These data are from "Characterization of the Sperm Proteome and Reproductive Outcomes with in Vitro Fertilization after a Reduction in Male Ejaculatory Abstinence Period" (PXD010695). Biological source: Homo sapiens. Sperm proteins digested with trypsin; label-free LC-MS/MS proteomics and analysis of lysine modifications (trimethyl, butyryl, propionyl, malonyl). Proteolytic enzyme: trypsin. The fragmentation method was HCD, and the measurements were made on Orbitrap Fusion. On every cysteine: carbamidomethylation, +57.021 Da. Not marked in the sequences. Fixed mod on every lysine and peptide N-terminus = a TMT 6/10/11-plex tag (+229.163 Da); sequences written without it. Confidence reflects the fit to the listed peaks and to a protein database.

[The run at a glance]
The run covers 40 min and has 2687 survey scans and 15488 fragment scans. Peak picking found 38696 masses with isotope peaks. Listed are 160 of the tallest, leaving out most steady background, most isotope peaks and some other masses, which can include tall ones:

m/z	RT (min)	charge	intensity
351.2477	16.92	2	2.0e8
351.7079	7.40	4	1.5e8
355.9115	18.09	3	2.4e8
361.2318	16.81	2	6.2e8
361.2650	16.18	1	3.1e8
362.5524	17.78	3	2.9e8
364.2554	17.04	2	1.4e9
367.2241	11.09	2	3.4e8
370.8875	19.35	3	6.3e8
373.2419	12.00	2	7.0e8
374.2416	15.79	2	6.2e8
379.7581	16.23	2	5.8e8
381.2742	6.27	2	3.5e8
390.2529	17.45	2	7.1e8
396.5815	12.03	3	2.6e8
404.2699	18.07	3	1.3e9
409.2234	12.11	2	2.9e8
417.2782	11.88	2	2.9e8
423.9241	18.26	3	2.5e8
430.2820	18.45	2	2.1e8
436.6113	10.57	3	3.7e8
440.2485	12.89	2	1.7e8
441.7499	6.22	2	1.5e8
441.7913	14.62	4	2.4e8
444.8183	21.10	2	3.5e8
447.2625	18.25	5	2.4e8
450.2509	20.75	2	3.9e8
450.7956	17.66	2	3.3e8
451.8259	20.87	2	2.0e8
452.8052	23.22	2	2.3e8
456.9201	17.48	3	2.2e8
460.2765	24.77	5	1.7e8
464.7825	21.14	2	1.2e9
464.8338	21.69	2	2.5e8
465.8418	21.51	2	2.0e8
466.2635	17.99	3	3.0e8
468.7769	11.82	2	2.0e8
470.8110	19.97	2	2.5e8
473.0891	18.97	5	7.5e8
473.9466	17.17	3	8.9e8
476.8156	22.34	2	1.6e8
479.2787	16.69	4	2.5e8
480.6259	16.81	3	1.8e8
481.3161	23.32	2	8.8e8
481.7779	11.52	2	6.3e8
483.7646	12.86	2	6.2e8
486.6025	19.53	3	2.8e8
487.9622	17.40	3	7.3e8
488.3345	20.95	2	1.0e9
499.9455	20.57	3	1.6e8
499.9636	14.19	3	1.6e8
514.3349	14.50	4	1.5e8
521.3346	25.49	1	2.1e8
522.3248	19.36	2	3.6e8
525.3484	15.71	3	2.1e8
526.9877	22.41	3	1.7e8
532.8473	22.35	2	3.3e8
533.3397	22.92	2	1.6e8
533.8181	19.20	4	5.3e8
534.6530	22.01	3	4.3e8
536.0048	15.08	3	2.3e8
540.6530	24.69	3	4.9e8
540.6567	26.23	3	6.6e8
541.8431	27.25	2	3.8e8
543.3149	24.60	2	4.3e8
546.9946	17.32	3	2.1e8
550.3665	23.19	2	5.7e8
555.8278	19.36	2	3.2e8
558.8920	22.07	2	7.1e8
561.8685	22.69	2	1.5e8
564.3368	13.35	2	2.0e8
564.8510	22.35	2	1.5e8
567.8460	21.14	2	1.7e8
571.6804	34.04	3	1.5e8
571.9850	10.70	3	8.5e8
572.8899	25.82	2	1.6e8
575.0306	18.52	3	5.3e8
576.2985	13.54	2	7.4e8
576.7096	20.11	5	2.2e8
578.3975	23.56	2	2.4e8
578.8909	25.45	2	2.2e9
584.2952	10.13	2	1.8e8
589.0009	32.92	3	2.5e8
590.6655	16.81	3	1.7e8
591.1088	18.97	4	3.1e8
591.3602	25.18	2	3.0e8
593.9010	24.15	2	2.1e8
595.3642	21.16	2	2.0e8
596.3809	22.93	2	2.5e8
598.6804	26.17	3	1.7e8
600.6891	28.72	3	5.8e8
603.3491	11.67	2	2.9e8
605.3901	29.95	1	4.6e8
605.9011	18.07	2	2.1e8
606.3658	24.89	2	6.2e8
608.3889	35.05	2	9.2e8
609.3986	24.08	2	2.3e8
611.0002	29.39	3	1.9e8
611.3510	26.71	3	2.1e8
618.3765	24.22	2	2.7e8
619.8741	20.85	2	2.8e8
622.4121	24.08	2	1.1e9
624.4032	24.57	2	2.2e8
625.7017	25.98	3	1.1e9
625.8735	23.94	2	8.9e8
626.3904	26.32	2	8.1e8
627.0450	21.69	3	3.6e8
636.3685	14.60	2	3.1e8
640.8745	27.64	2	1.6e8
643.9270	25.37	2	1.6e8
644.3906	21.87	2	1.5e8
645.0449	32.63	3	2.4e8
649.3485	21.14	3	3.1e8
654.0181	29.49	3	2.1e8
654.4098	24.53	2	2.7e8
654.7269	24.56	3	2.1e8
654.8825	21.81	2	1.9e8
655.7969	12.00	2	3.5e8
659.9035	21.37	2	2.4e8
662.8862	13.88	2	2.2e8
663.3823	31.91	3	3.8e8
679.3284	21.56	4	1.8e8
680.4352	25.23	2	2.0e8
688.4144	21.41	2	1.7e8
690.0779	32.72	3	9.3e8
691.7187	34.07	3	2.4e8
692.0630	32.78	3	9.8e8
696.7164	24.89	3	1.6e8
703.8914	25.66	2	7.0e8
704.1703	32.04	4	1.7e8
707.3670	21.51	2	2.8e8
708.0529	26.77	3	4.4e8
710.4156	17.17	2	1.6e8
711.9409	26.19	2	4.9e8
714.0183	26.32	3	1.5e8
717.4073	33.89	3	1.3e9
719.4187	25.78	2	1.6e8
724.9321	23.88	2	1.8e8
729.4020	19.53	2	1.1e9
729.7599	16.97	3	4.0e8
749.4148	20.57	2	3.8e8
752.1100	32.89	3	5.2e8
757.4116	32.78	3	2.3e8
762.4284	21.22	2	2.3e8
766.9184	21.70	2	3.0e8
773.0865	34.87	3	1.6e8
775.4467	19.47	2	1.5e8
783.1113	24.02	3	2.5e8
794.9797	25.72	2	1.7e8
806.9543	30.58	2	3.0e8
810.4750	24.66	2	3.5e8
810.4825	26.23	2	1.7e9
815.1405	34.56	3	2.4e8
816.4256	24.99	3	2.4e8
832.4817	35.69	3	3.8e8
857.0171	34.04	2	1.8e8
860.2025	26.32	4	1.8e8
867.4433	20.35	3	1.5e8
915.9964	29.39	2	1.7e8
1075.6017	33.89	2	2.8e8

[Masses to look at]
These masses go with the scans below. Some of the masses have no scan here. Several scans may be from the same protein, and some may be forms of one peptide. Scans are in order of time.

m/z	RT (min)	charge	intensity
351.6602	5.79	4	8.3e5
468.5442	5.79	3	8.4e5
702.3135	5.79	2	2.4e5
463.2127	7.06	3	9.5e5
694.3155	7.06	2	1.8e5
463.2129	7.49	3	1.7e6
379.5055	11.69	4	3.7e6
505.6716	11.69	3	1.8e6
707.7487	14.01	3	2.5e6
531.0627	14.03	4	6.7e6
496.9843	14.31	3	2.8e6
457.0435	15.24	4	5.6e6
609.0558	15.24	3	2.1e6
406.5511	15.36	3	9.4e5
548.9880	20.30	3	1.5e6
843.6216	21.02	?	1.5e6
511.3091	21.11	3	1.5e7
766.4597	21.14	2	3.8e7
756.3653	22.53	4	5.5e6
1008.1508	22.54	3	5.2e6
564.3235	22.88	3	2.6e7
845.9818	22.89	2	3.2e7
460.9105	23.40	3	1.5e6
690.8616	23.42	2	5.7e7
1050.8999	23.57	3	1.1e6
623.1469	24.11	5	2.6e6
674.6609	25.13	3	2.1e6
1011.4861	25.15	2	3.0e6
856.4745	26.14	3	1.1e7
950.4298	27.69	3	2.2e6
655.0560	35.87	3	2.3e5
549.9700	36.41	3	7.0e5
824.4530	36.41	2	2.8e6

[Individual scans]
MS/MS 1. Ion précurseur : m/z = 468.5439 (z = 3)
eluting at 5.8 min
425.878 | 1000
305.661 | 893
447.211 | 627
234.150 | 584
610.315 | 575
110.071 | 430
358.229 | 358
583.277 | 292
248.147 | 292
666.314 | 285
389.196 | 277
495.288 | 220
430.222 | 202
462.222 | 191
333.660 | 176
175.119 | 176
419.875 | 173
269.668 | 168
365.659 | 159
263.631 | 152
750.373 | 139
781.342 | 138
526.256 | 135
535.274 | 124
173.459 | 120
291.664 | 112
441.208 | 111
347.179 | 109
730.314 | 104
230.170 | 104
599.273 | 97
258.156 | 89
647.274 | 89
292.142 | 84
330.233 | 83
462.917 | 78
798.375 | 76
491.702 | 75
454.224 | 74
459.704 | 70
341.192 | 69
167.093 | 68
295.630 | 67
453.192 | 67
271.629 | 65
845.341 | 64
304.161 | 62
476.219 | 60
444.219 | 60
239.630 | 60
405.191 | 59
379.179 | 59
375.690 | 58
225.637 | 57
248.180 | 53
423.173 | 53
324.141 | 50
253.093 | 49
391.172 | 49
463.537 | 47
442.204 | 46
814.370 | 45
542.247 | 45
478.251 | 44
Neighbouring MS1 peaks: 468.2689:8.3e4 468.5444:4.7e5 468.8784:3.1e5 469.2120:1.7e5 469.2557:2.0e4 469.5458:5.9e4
Likeliest peptide: QHDM(+15.99)GHM(+15.99)MR - 55%; else QHDM(+15.99)GHMM(+15.99)R - 40%
Too few site-determining ions to place the modification firmly.
Ion assignments, assuming the first:
- imm. H, 110.071
- y1, 175.119
- intact tag, 230.170
- b2^2, 248.147
- y4-CH4SO^2, 263.631
- y5-CH4SO^2, 292.142
- y4^2, 295.630
- b3^2, 305.661
- y5^2, 324.141
- a1, 330.233
- b1, 358.229
- b4^2, 379.179
- y3-CH4SO, 389.196
- prec-CH4SO^3, 447.211
- y3, 453.192
- b6^2, 476.219
- b2, 495.288
- y4-CH4SO, 526.256
- y5-CH4SO, 583.277
- b3, 610.315
- y5, 647.274
- y6-CH4SO, 730.314
- b5-CH4SO, 750.373
- b5, 814.370
- y7-CH4SO, 845.341

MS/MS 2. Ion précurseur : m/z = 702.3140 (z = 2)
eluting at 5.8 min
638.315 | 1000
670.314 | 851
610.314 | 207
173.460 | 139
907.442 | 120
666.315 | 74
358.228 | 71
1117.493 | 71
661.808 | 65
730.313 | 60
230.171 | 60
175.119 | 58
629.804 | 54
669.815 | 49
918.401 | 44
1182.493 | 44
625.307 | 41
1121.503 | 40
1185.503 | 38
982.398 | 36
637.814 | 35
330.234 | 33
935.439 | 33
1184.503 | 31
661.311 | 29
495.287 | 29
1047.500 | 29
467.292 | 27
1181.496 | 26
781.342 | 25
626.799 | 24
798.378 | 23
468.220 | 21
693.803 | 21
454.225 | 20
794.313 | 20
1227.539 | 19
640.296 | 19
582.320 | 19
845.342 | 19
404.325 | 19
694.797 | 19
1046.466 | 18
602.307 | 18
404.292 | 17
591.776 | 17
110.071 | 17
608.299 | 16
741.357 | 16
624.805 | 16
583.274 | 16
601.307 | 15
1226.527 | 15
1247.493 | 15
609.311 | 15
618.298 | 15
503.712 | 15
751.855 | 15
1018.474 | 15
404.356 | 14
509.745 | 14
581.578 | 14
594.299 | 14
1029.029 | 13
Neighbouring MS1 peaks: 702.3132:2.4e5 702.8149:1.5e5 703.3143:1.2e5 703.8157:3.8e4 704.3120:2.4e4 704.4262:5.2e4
Likeliest peptide: QHDMGHM(+15.99)M(+15.99)R - 99%
Ion assignments:
- imm. H, 110.071
- y1, 175.119
- intact tag, 230.171
- a1, 330.234
- b1, 358.228
- a2, 467.292
- b6^2, 468.220
- b2, 495.287
- a3, 582.320
- b3, 610.314
- prec-CH4SO^2, 670.314
- prec-NH3^2, 693.803
- y6-CH4SO, 730.313
- b4, 741.357
- b5-NH3, 781.342
- y6, 794.313
- b5, 798.378
- y7-CH4SO, 845.342
- a6, 907.442
- b6-NH3, 918.401
- b6, 935.439
- y8-CH4SO, 982.398
- b7-CH4SO, 1018.474

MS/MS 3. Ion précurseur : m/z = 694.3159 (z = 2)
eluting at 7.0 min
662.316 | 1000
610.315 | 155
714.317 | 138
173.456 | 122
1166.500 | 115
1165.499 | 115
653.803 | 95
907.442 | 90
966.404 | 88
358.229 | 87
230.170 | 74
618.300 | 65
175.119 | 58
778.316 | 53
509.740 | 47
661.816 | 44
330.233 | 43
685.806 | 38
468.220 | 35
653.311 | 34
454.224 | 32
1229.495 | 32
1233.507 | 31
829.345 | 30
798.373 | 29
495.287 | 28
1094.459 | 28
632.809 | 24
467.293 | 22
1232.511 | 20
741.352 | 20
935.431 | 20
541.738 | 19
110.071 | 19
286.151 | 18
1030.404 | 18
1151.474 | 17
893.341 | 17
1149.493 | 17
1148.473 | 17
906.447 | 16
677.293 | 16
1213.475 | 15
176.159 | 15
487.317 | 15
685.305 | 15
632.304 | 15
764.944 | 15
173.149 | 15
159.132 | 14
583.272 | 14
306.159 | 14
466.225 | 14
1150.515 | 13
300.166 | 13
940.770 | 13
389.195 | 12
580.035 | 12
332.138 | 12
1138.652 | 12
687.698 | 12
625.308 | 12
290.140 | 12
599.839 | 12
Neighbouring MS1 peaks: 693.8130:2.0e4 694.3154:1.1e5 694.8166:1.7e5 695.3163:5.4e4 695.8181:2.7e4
Compared with scan 2, this peptide measures about 16.00 Da lighter. The peaks in common include that scan's b1, b2, b3, b4, b5, b6, b6^2 and y1. Moved by the same mass: that scan's y6 to 778.316.
Likeliest peptide: QHDMGHM(+15.99)MR - 99%
Ion assignments:
- imm. H, 110.071
- y1, 175.119
- intact tag, 230.170
- y2, 306.159
- a1, 330.233
- b1, 358.229
- y3-CH4SO, 389.195
- a2, 467.293
- b6^2, 468.220
- b2, 495.287
- b7^2, 541.738
- y5-CH4SO, 583.272
- b3, 610.315
- prec-CH4SO^2, 662.316
- prec-H2O^2, 685.305
- prec-NH3^2, 685.806
- y6-CH4SO, 714.317
- b4, 741.352
- y6, 778.316
- b5, 798.373
- y7-CH4SO, 829.345
- y7, 893.341
- a6, 907.442
- b6, 935.431
- y8-CH4SO, 966.404
- y8, 1030.404

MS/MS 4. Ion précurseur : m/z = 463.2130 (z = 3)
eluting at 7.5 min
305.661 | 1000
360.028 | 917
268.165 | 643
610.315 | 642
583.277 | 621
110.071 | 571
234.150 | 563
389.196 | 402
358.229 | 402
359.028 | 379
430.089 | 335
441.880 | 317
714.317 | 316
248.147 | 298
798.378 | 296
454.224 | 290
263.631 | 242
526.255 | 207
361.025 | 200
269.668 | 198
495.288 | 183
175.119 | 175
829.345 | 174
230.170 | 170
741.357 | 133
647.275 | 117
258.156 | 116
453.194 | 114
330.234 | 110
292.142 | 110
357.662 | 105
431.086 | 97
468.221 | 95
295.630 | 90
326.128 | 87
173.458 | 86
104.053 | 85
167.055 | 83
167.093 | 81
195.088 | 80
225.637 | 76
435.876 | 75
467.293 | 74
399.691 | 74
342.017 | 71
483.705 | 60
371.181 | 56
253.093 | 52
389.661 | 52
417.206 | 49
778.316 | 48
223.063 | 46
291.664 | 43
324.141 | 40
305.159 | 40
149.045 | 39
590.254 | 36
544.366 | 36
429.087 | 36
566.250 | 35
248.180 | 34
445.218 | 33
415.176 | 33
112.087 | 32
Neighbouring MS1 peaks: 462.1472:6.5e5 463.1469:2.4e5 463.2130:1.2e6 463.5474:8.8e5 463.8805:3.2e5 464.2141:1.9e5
The same neutral mass as scan 3, in a different charge state and at about the same time. The peaks in common include scan 3's b1, b2, b3, b4, b5, b6^2, y1 and y6.
Likeliest peptide: QHDMGHM(+15.99)MR - 55%; else QHDMGHMM(+15.99)R - 45%
Too few site-determining ions to place the modification firmly.
Ion assignments, assuming the first:
- imm. M, 104.053
- imm. H, 110.071
- imm. R-NH3, 112.087
- y1, 175.119
- intact tag, 230.170
- b2^2, 248.147
- y4-CH4SO^2, 263.631
- y5-CH4SO^2, 292.142
- y4^2, 295.630
- b3^2, 305.661
- y5^2, 324.141
- int(MGH), 326.128
- a1, 330.234
- y6-CH4SO^2, 357.662
- b1, 358.229
- b4^2, 371.181
- y3-CH4SO, 389.196
- y6^2, 389.661
- b5^2, 399.691
- prec-CH4SO^3, 441.880
- y3, 453.194
- a2, 467.293
- b6^2, 468.221
- b2, 495.288
- y4-CH4SO, 526.255
- y5-CH4SO, 583.277
- y4, 590.254
- b3, 610.315
- y5, 647.275
- y6-CH4SO, 714.317
- b4, 741.357
- y6, 778.316
- b5, 798.378
- y7-CH4SO, 829.345

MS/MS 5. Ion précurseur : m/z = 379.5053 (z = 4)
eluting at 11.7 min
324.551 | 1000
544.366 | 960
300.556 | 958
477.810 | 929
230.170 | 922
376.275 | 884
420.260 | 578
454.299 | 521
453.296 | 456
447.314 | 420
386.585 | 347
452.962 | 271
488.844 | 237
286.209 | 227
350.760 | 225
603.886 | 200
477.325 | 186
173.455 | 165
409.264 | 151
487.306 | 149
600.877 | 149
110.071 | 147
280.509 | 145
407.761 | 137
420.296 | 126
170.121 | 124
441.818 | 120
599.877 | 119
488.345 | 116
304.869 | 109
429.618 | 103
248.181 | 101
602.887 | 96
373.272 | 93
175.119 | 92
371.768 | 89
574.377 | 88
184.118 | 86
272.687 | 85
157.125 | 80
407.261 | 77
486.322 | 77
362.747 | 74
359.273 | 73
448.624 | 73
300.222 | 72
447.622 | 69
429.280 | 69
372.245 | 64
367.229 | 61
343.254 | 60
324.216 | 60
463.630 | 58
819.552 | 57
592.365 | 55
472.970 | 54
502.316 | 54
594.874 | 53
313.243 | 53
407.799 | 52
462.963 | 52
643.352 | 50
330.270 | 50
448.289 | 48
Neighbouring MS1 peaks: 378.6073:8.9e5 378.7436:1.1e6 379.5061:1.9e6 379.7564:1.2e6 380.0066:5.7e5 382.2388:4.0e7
Likeliest peptide: IKRDPAK - 98%
Ion assignments:
- intact tag, 230.170
- y3^2, 272.687
- b3^3, 286.209
- b4^3, 324.551
- b1, 343.254
- b2^2, 350.760
- y1, 376.275
- b3-NH3^2, 420.296
- y2, 447.314
- b4-NH3^2, 477.810
- b4^2, 486.322
- y3, 544.366

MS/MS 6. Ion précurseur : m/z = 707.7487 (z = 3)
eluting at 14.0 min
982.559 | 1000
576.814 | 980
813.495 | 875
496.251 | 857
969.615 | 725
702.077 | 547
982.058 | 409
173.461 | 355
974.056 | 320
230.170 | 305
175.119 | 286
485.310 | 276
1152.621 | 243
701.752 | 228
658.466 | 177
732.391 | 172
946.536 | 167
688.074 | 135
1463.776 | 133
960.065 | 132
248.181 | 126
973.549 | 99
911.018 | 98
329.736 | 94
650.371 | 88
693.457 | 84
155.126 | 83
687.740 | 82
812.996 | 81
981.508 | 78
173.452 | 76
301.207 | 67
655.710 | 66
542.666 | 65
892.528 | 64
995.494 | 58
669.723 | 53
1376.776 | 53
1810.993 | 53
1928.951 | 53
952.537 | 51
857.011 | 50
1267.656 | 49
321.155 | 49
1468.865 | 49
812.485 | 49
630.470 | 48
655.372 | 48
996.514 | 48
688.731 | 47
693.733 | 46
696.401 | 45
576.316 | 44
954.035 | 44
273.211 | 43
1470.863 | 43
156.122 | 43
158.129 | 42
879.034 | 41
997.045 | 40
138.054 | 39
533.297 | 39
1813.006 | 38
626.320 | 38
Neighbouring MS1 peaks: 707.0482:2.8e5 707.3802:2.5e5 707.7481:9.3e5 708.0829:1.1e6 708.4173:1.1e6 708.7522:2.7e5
Likeliest peptide: AKPVN(+0.98)SKPDSAYR - 99%
Ion assignments:
- y1, 175.119
- intact tag, 230.170
- a1, 273.211
- b1, 301.207
- y2-NH3, 321.155
- b2^2, 329.736
- b5^2, 485.310
- y4, 496.251
- y7^2, 533.297
- y8^2, 576.814
- a2, 630.470
- b2, 658.466
- prec-NH3^3, 702.077
- y11^2, 732.391
- b9^2, 813.495
- b10^2, 857.011
- b11^2, 892.528
- y12^2, 911.018
- b5, 969.615
- b12^2, 974.056
- y8, 1152.621
- y9, 1267.656
- y11, 1463.776

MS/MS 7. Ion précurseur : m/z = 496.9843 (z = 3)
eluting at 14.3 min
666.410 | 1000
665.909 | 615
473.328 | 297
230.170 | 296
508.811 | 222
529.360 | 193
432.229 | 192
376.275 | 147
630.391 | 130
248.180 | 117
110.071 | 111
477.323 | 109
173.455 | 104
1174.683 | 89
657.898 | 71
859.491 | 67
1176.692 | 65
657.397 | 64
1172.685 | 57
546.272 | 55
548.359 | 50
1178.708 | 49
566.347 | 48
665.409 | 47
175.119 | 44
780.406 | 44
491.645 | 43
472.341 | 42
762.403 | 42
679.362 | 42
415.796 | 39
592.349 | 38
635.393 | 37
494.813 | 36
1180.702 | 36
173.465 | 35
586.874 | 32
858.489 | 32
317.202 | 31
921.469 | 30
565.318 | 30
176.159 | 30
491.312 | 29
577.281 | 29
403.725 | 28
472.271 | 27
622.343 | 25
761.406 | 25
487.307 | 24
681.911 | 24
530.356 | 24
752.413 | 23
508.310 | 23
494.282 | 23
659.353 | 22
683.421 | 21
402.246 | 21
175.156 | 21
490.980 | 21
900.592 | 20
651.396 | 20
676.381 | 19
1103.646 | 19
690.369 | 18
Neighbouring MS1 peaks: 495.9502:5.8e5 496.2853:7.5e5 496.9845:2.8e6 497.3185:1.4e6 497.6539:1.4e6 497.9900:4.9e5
Likeliest peptide: SDNIKPK - 99%
Ion assignments:
- intact tag, 230.170
- b1, 317.202
- y1, 376.275
- y3^2, 415.796
- b2, 432.229
- y4^2, 472.341
- y2, 473.328
- prec-H2O^3, 490.980
- prec-NH3^3, 491.312
- prec-NH3^3 M+1, 491.645
- b5^2, 508.811
- y5^2, 529.360
- b3, 546.272
- y6^2, 586.874
- b4, 659.353
Probable co-eluting peptide: TYAGGTASATK [z=3] - y2 477.323, b2 494.282, y3 548.359, b3 565.318, b4 622.343, y4 635.393, b5 679.362, b6 780.406

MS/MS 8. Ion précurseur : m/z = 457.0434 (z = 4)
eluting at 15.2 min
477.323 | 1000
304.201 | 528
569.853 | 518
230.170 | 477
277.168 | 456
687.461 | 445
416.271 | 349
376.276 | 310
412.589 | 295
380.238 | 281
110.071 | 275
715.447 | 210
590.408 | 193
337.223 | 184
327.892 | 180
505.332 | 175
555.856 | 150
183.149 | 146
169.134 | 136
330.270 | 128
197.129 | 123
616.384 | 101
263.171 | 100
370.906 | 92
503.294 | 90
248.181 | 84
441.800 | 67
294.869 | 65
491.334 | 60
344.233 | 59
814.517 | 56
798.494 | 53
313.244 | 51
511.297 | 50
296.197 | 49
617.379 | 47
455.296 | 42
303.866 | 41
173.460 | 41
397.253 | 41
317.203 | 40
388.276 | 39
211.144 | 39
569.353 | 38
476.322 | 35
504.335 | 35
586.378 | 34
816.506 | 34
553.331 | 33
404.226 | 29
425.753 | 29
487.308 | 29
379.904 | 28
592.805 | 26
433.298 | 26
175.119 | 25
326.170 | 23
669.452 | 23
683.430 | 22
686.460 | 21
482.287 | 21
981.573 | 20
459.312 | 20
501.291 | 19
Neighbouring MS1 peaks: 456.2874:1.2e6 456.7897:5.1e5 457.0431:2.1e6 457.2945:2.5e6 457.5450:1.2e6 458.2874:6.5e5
Likeliest peptide: SVHKVEPITK - 99%
Ion assignments:
- imm. H, 110.071
- int(PI-CO), 183.149
- int(PI), 211.144
- intact tag, 230.170
- b3^2, 277.168
- b4^3, 304.201
- b1, 317.203
- int(VEP), 326.170
- b5^3, 337.223
- y4^2, 344.233
- y1, 376.276
- b6^3, 380.238
- a2, 388.276
- b7^3, 412.589
- b2, 416.271
- y2-H2O, 459.312
- y2, 477.323
- b5^2, 505.332
- b3, 553.331
- b6^2, 569.853
- int(KVE), 586.378
- y3, 590.408
- y4-H2O, 669.452
- int(KVEP), 683.430
- y4, 687.461
- y5-H2O, 798.494
- y5, 816.506

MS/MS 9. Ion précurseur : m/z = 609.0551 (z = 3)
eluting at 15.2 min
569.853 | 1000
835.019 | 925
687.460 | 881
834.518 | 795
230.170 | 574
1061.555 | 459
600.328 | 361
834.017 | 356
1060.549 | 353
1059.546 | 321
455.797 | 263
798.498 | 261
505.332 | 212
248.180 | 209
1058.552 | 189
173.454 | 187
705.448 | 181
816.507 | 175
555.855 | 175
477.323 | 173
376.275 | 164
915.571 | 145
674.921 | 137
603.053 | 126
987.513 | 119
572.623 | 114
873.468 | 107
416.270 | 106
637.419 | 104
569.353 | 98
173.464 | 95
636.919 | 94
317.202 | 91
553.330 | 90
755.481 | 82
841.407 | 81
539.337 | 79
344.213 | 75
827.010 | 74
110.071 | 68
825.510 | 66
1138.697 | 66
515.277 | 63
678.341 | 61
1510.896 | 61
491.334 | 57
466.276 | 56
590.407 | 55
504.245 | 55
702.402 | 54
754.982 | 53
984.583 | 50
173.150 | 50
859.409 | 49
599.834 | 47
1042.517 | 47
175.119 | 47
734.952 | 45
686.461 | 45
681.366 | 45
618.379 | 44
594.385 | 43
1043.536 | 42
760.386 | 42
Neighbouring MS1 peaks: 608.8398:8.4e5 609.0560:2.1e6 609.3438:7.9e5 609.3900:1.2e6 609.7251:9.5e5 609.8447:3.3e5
The same neutral mass as scan 8, at another charge and at about the same time. Recurring here: that scan's b3, b5^2, b6^2, y1, y2, y3, y4 and y5.
Likeliest peptide: SVHKVEPITK - 99%
Ion assignments:
- imm. H, 110.071
- intact tag, 230.170
- b1, 317.202
- y1, 376.275
- b2, 416.270
- b4^2, 455.797
- y2, 477.323
- b5^2, 505.332
- b3, 553.330
- b6^2, 569.853
- y3, 590.407
- prec-H2O^3, 603.053
- b7^2, 618.379
- y7^2, 636.919
- y7^2 M+1, 637.419
- b8^2, 674.921
- y4, 687.460
- y8^2, 705.448
- y9^2, 754.982
- y9^2 M+1, 755.481
- y5-H2O, 798.498
- y5, 816.507
- y6, 915.571
- b6, 1138.697

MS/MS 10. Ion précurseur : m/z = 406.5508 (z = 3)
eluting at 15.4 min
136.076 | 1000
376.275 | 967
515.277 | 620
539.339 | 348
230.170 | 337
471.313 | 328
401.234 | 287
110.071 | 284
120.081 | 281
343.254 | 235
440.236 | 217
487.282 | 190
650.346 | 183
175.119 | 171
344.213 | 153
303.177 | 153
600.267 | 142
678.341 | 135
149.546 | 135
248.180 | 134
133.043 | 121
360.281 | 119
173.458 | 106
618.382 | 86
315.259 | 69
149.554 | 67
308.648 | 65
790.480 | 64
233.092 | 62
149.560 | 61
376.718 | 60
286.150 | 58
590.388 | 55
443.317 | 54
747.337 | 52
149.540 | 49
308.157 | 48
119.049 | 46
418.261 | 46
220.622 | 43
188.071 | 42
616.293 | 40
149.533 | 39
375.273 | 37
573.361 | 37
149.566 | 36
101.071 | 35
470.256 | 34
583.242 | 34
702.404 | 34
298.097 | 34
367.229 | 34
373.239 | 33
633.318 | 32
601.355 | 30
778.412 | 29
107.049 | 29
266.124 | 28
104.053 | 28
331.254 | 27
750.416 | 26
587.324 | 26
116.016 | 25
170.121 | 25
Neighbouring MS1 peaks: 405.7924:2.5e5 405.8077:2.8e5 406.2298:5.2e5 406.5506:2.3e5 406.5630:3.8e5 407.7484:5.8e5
Likeliest peptide: LQFCHQR - 99%
Ion assignments:
- imm. Q, 101.071
- imm. H, 110.071
- imm. F, 120.081
- imm. C(cam), 133.043
- y1, 175.119
- y3^2, 220.622
- intact tag, 230.170
- y2-NH3, 286.150
- y2, 303.177
- a1, 315.259
- b1, 343.254
- y3, 440.236
- a2, 443.317
- b2, 471.313
- y4-NH3, 583.242
- a3, 590.388
- y4, 600.267
- b3-NH3, 601.355
- b3, 618.382
- y5, 747.337
- a4, 750.416
- b4, 778.412

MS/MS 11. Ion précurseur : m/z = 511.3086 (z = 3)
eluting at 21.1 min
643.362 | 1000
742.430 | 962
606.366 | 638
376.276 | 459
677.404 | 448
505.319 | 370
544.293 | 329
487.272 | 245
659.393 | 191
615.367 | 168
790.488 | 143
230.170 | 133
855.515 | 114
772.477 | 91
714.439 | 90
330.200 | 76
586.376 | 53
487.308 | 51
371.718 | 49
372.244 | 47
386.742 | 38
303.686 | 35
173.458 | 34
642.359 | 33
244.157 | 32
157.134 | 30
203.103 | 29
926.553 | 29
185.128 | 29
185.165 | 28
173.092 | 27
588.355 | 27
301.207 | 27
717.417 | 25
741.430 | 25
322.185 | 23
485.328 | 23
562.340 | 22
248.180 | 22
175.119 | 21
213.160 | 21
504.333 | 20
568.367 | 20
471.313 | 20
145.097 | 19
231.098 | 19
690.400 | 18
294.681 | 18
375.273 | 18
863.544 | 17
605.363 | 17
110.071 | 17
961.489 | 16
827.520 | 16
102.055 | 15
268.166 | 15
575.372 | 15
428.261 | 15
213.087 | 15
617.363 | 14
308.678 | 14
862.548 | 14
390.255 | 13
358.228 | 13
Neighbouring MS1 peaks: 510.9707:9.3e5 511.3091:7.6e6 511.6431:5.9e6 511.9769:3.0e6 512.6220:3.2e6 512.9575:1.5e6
Likeliest peptide: AAN(+0.98)GVVLATEK - 99%
Ion assignments:
- imm. E, 102.055
- int(AT-CO), 145.097
- int(LA-CO), 157.134
- int(AT), 173.092
- int(LA), 185.128
- int(VL-CO), 185.165
- int(TE-CO), 203.103
- int(TE-H2O), 213.087
- int(VL), 213.160
- intact tag, 230.170
- int(TE), 231.098
- y2-H2O^2, 244.157
- y3-H2O^2, 294.681
- b1, 301.207
- y3^2, 303.686
- y4-H2O^2, 330.200
- b2, 372.244
- y1, 376.276
- y5-H2O^2, 386.742
- b3, 487.272
- y2-H2O, 487.308
- y2, 505.319
- b4, 544.293
- y3-H2O, 588.355
- y3, 606.366
- a5, 615.367
- b5, 643.362
- y4-H2O, 659.393
- y4, 677.404
- a6, 714.439
- b6, 742.430
- y5-H2O, 772.477
- y5, 790.488
- a7, 827.520
- b7, 855.515
- b8, 926.553

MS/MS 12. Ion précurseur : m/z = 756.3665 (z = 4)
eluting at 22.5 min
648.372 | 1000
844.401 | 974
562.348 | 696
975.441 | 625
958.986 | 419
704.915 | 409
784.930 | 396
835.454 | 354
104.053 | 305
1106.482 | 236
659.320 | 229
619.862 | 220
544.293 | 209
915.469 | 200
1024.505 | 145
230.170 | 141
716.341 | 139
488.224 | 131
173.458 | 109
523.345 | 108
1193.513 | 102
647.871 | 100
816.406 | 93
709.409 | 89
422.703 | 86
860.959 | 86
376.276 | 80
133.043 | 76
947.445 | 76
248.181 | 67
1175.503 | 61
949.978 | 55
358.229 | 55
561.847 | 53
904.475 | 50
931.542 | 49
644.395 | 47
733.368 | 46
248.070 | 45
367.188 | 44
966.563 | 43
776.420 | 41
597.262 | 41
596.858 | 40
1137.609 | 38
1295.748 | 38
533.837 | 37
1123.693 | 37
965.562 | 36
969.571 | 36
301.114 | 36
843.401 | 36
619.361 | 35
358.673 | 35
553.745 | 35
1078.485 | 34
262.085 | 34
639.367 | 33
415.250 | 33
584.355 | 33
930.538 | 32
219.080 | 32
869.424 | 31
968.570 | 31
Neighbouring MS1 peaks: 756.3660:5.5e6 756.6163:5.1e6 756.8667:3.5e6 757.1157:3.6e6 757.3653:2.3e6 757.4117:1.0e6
Likeliest peptide: QGEN(+0.98)GQMMSCTCLGNGKGEFK isolated at M+1 - 90%
Ion assignments:
- imm. M, 104.053
- imm. C(cam), 133.043
- int(MS), 219.080
- intact tag, 230.170
- int(SC), 248.070
- int(CT), 262.085
- int(N(+0.98)GQ), 301.114
- b1, 358.229
- y1, 376.276
- b2, 415.250
- y2, 523.345
- y5^2, 533.837
- b3, 544.293
- y6^2, 562.348
- y8-NH3^2, 639.367
- b4, 659.320
- y4, 709.409
- b5, 716.341
- a6, 816.406
- b6, 844.401
- a7, 947.445
- y13-NH3^2, 949.978
- b7, 975.441
- a8, 1078.485
- b8, 1106.482
- y6, 1123.693
- b9-H2O, 1175.503
- b9, 1193.513

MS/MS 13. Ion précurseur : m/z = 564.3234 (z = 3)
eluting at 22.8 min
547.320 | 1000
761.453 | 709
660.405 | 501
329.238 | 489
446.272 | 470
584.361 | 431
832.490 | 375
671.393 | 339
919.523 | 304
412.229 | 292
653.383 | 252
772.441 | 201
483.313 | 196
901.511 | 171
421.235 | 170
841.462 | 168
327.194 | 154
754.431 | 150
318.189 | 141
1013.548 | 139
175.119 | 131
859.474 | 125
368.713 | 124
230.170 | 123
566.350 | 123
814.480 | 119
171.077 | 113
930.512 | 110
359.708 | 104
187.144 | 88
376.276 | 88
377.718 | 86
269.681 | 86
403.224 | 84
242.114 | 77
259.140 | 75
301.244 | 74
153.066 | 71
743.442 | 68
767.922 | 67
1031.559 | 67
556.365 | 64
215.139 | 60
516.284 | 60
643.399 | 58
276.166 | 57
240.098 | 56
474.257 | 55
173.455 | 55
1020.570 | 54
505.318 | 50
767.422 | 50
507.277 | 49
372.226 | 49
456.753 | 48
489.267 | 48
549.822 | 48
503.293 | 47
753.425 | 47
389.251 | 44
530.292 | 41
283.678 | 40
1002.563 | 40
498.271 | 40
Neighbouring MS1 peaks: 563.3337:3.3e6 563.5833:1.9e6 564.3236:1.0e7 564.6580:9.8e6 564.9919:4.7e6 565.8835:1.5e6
Likeliest peptide: VPGTSTSATLTGLTR - 99%
Ion assignments:
- y1, 175.119
- int(TL-CO), 187.144
- int(TL), 215.139
- intact tag, 230.170
- y2-NH3, 259.140
- y2, 276.166
- a1, 301.244
- b1, 329.238
- y3-NH3, 372.226
- y3, 389.251
- y4, 446.272
- b3, 483.313
- y5-NH3, 530.292
- y5, 547.320
- a4, 556.365
- b4-H2O, 566.350
- b4, 584.361
- a5, 643.399
- b5-H2O, 653.383
- y6, 660.405
- b5, 671.393
- y7-H2O, 743.442
- b6-H2O, 754.431
- y7, 761.453
- b6, 772.441
- y8-H2O, 814.480
- y8, 832.490
- b7-H2O, 841.462
- b7, 859.474
- y9-H2O, 901.511
- y9, 919.523
- b8, 930.512
- y10-H2O, 1002.563
- b9-H2O, 1013.548
- y10, 1020.570
- b9, 1031.559

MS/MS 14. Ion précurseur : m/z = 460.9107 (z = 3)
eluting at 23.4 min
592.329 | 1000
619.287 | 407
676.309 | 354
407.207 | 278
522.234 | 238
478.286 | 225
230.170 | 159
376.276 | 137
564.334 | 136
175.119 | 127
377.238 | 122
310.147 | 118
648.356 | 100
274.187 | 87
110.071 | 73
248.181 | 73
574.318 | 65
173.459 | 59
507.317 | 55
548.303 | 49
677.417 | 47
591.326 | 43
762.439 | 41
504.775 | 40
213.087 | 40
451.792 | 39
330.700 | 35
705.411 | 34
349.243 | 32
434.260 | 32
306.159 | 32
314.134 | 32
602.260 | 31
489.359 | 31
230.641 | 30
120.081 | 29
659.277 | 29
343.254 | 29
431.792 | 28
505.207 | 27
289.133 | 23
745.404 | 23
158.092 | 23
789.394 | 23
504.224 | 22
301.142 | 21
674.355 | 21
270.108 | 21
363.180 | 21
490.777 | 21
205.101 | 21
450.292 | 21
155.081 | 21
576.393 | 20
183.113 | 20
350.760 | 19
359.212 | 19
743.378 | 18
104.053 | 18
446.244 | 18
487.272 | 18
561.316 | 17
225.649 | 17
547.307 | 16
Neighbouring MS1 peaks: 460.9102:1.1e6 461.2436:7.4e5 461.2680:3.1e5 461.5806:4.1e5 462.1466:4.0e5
Likeliest peptide: FTNIGPDTMR - 99%
Ion assignments:
- imm. M, 104.053
- imm. F, 120.081
- int(GP), 155.081
- y1-NH3, 158.092
- y1, 175.119
- int(PD), 213.087
- intact tag, 230.170
- int(GPD), 270.108
- y2-NH3, 289.133
- y5-H2O^2, 301.142
- y2, 306.159
- y5^2, 310.147
- int(PDT), 314.134
- a1, 349.243
- b1, 377.238
- y3, 407.207
- a2, 450.292
- b2, 478.286
- y4-H2O, 504.224
- y4-NH3, 505.207
- y4, 522.234
- a3, 564.334
- b3-H2O, 574.318
- b3, 592.329
- y5-NH3, 602.260
- y5, 619.287
- y6-NH3, 659.277
- y6, 676.309
- a4, 677.417
- b4, 705.411
- b5-NH3, 745.404
- b5, 762.439
- y7, 789.394

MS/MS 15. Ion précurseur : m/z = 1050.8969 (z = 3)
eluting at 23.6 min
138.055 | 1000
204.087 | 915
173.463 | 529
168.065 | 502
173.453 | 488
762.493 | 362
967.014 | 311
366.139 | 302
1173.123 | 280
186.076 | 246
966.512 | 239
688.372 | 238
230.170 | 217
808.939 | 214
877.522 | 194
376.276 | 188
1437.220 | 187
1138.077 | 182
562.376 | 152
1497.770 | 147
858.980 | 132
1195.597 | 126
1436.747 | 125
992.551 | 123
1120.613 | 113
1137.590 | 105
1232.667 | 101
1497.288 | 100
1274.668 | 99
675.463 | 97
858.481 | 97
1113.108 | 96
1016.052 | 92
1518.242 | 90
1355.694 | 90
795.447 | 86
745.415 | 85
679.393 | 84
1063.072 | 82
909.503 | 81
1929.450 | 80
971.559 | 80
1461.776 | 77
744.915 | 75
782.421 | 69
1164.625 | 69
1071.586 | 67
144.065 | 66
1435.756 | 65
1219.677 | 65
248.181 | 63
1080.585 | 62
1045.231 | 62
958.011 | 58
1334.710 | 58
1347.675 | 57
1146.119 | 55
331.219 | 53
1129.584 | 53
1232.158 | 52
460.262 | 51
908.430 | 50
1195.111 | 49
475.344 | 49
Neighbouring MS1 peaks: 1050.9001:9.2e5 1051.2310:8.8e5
Likeliest peptide: TEIDKPSQMQVTDVQDN(+0.98)SISVK - 99%
Ion assignments:
- intact tag, 230.170
- b1, 331.219
- y1, 376.276
- b2, 460.262
- y2, 475.344
- y3, 562.376
- y4, 675.463
- b8^2, 679.393
- b4, 688.372
- b9^2, 744.915
- b9^2 M+1, 745.415
- y5, 762.493
- b10^2, 808.939
- b11^2, 858.481
- b11^2 M+1, 858.980
- y6, 877.522
- b13-NH3^2, 958.011
- b13^2, 966.512
- b13^2 M+1, 967.014
- y7, 992.551
- b14^2, 1016.052
- prec-NH3^3, 1045.231
- y8, 1120.613
- b16^2, 1137.590
- b17^2, 1195.111
- y9, 1219.677
- y18^2, 1232.158
- y18^2 M+1, 1232.667
- y10, 1334.710
- y11, 1435.756

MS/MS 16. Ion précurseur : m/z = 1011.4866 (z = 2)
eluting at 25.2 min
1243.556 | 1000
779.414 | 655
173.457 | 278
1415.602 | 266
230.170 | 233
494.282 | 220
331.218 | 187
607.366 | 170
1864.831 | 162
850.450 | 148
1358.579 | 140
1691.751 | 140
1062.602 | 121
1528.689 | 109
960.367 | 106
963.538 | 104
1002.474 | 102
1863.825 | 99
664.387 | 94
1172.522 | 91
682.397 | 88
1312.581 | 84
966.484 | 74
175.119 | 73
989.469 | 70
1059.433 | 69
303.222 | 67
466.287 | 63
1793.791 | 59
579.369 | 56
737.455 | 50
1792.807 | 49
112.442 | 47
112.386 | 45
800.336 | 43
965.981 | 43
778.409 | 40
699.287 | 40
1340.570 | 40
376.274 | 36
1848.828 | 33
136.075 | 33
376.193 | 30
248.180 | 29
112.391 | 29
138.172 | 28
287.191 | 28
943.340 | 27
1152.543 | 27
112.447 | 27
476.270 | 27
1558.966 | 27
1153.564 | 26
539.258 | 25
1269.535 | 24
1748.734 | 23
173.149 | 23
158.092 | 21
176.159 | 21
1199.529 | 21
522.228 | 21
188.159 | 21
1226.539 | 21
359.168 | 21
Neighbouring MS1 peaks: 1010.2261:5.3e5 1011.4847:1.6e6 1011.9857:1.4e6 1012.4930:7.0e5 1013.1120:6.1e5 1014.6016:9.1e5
Likeliest peptide: TYLGN(+0.98)ALVCTCYGGSR - 99%
Ion assignments:
- imm. Y, 136.075
- y1-NH3, 158.092
- y1, 175.119
- intact tag, 230.170
- a1, 303.222
- b1, 331.218
- y4-NH3, 359.168
- y4, 376.193
- a2, 466.287
- b2-H2O, 476.270
- b2, 494.282
- y5-NH3, 522.228
- y5, 539.258
- a3, 579.369
- b3, 607.366
- b4, 664.387
- y6, 699.287
- b5, 779.414
- y7, 800.336
- b6, 850.450
- y8-NH3, 943.340
- y8, 960.367
- b7, 963.538
- prec-H2O^2, 1002.474
- y9, 1059.433
- b8, 1062.602
- y10, 1172.522
- y11-NH3, 1226.539
- y11, 1243.556
- y12-H2O, 1340.570
- y12, 1358.579
- y13, 1415.602
- y14, 1528.689
- y15, 1691.751

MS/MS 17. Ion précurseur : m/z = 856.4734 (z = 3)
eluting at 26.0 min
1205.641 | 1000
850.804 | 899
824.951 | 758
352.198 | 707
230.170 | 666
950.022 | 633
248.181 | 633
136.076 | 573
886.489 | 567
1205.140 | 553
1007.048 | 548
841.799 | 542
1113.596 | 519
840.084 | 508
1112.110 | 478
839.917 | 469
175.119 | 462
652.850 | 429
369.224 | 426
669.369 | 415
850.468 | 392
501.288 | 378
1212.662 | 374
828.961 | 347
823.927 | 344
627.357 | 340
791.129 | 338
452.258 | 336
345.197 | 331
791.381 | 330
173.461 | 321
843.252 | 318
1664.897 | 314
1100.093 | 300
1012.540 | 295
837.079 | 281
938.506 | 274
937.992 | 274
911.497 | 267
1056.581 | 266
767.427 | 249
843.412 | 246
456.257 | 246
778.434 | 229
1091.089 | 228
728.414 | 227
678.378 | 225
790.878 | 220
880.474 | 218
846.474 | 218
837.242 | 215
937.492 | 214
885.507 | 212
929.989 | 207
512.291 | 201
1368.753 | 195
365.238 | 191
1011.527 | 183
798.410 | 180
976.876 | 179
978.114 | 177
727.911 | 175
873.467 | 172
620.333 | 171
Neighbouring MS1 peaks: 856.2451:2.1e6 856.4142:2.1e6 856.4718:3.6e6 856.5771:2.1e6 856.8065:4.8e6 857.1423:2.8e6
Likeliest peptide: DTLTSRPAQGVVTTLENVSPPR - 99%
Ion assignments:
- y1, 175.119
- intact tag, 230.170
- b1, 345.197
- y3-NH3, 352.198
- y3, 369.224
- b6^2, 452.258
- y4, 456.257
- b10-NH3^2, 620.333
- y6, 669.369
- b11^2, 678.378
- b12^2, 727.911
- b12^2 M+1, 728.414
- b13^2, 778.434
- y7, 798.410
- b14^2, 828.961
- prec-H2O^3, 850.468
- prec-NH3^3, 850.804
- b15^2, 885.507
- b6-NH3, 886.489
- y8, 911.497
- b16^2, 950.022
- b17^2, 1007.048
- y9, 1012.540
- b18^2, 1056.581
- b19-H2O^2, 1091.089
- b19^2, 1100.093
- y21^2, 1112.110
- y10, 1113.596
- y11, 1212.662
- y13, 1368.753
- y16, 1664.897

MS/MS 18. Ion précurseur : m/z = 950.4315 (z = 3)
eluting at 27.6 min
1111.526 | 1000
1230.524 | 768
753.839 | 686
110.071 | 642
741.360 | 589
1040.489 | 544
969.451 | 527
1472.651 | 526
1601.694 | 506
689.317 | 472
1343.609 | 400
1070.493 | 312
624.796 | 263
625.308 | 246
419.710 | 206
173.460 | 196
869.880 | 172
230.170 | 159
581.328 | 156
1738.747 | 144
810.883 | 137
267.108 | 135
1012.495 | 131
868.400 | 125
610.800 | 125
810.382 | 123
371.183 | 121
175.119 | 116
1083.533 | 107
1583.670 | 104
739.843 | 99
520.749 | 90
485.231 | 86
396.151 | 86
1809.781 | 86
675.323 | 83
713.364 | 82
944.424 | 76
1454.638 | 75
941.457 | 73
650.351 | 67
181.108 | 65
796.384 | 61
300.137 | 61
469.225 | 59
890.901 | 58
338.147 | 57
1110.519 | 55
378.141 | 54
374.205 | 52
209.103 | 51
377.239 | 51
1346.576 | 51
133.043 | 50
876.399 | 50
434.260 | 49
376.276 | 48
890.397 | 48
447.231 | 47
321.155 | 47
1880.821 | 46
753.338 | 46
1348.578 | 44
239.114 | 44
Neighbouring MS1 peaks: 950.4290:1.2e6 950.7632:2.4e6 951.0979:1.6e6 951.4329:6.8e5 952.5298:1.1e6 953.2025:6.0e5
Likeliest peptide: FGFCPMAAHEEICTTNEGVMYR - 99%
Ion assignments:
- imm. H, 110.071
- imm. C(cam), 133.043
- y1, 175.119
- int(AH-CO), 181.108
- int(AH), 209.103
- intact tag, 230.170
- int(HE-CO), 239.114
- int(HE), 267.108
- int(PMA), 300.137
- y2-NH3, 321.155
- int(AHE), 338.147
- b1, 377.239
- int(HEE-H2O), 378.141
- int(HEE), 396.151
- b2, 434.260
- y3, 469.225
- y8^2, 485.231
- b3, 581.328
- b9^2, 624.796
- y5, 625.308
- b10^2, 689.317
- a4, 713.364
- b4, 741.360
- b11^2, 753.839
- b12^2, 810.382
- b12^2 M+1, 810.883
- y7, 868.400
- y14^2, 869.880
- b13^2, 890.397
- b13^2 M+1, 890.901
- a6, 941.457
- prec-H2O^3, 944.424
- b6, 969.451
- a7, 1012.495
- b7, 1040.489
- y9, 1070.493
- a8, 1083.533
- b8, 1111.526
- y10, 1230.524
- y11, 1343.609
- y12-H2O, 1454.638
- y12, 1472.651
- y13-H2O, 1583.670
- y13, 1601.694
- y14, 1738.747
- y15, 1809.781
- b14, 1880.821

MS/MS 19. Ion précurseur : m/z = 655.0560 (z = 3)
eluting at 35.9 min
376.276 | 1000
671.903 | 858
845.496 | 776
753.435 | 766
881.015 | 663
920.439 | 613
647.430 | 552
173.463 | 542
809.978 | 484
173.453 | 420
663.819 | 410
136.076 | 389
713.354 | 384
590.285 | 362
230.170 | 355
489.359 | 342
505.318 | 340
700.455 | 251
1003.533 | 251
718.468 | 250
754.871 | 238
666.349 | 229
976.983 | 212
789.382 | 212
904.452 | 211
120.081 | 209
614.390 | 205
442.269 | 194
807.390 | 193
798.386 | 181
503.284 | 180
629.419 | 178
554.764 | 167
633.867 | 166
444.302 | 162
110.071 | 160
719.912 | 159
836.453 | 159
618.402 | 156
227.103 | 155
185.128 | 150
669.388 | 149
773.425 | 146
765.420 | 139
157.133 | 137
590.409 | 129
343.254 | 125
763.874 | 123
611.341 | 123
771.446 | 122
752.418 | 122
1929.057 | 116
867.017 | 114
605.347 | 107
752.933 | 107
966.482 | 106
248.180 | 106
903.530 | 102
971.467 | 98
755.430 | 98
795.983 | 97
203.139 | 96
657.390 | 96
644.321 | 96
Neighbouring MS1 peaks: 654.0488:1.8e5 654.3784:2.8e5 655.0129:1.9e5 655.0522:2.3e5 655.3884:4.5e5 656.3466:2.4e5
Likeliest peptide: LTPTEVKDYLAAIA - 99%
Ion assignments:
- imm. Y, 136.076
- y2-H2O, 185.128
- y2, 203.139
- intact tag, 230.170
- b1, 343.254
- b2, 444.302
- b7^2, 614.390
- b8^2, 671.903
- b9^2, 753.435
- b5, 771.446
- b10^2, 809.978
- b11^2, 845.496
- b12^2, 881.015

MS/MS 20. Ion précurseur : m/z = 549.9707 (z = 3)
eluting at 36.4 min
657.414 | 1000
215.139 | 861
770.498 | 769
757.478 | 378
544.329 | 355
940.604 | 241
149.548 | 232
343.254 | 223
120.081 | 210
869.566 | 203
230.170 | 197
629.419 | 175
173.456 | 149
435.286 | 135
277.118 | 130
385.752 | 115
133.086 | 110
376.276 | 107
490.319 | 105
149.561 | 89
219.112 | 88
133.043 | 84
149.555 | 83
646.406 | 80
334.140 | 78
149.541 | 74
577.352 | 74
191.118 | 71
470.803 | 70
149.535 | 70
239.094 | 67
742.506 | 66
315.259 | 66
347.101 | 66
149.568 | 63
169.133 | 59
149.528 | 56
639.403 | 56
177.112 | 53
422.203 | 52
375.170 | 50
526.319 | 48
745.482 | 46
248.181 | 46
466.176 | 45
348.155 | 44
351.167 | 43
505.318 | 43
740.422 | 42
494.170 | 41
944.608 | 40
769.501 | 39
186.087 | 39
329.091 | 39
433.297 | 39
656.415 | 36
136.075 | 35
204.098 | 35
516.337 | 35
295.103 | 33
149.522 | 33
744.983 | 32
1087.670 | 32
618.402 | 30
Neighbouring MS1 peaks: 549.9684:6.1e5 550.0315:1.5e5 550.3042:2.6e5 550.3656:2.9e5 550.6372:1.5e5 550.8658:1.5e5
Likeliest peptide: LGGSLIVAFEGCPV - 99%
Ion assignments:
- imm. F, 120.081
- imm. C(cam), 133.043
- int(AF-CO), 191.118
- y2, 215.139
- int(AF), 219.112
- intact tag, 230.170
- int(FE), 277.118
- a1, 315.259
- int(EGC-H2O), 329.091
- int(FEG), 334.140
- b1, 343.254
- int(EGC), 347.101
- int(AFE), 348.155
- y3, 375.170
- int(FEGC), 494.170
- a4, 516.337
- b4-H2O, 526.319
- b4, 544.329
- a5, 629.419
- b5-H2O, 639.403
- b5, 657.414
- a6, 742.506
- b6, 770.498
- b7, 869.566
- b8, 940.604
- b9, 1087.670

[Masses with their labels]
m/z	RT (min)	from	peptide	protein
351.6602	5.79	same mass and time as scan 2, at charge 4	QHDMGHM(+15.99)M(+15.99)R	FN1
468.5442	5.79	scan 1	QHDM(+15.99)GHM(+15.99)MR (site uncertain)	FN1
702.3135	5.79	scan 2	QHDMGHM(+15.99)M(+15.99)R	FN1
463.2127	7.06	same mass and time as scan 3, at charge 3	QHDMGHM(+15.99)MR	FN1
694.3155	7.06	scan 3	QHDMGHM(+15.99)MR	FN1
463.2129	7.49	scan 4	QHDMGHM(+15.99)MR (site uncertain)	FN1
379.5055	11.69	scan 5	IKRDPAK	PYGB
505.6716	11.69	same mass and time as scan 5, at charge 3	IKRDPAK	PYGB
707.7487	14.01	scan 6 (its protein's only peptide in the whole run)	AKPVN(+0.98)SKPDSAYR	ACSL3 (rests on one peptide)
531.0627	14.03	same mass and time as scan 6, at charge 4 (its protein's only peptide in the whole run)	AKPVN(+0.98)SKPDSAYR	ACSL3 (rests on one peptide)
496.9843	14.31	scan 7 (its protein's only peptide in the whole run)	SDNIKPK	SMN1 (rests on one peptide)
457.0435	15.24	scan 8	SVHKVEPITK	PSMA2
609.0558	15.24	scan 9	SVHKVEPITK	PSMA2
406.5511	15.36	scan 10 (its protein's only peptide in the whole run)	LQFCHQR	CLHC1 (rests on one peptide)
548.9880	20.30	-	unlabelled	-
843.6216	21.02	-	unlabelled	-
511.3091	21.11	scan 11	AAN(+0.98)GVVLATEK	PSMA2
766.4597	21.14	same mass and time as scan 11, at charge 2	AAN(+0.98)GVVLATEK	PSMA2
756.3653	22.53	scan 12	QGEN(+0.98)GQMMSCTCLGNGKGEFK isolated at M+1	FN1
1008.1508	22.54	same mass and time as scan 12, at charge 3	QGEN(+0.98)GQMMSCTCLGNGKGEFK isolated at M+1	FN1
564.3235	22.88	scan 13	VPGTSTSATLTGLTR	FN1
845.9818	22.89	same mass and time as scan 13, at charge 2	VPGTSTSATLTGLTR	FN1
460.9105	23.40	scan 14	FTNIGPDTMR	FN1
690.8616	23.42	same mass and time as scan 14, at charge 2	FTNIGPDTMR	FN1
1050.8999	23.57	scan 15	TEIDKPSQMQVTDVQDN(+0.98)SISVK	FN1
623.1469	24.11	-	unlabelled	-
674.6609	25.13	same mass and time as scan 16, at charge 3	TYLGN(+0.98)ALVCTCYGGSR	FN1
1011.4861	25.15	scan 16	TYLGN(+0.98)ALVCTCYGGSR	FN1
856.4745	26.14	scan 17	DTLTSRPAQGVVTTLENVSPPR	FN1
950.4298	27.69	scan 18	FGFCPMAAHEEICTTNEGVMYR	FN1
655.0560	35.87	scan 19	LTPTEVKDYLAAIA	PSMA2
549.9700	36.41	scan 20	LGGSLIVAFEGCPV	DSTN
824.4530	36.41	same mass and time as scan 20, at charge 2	LGGSLIVAFEGCPV	DSTN

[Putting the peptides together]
- Scans 1, 2, 3, 4, 12, 13, 14, 15, 16, 17 and 18: 8 peptides of Fibronectin (FN1, P02751). These scans cover residues 68-83, 458-479, 487-495, 1366-1375, 1631-1652, 1888-1909, 2241-2255 and 2358-2378 of its 2477 residues.
- Scans 8, 9, 11 and 19: 3 peptides of Proteasome subunit alpha type-2 (PSMA2, P25787). These scans cover residues 40-50, 61-70 and 221-234 of its 234 residues.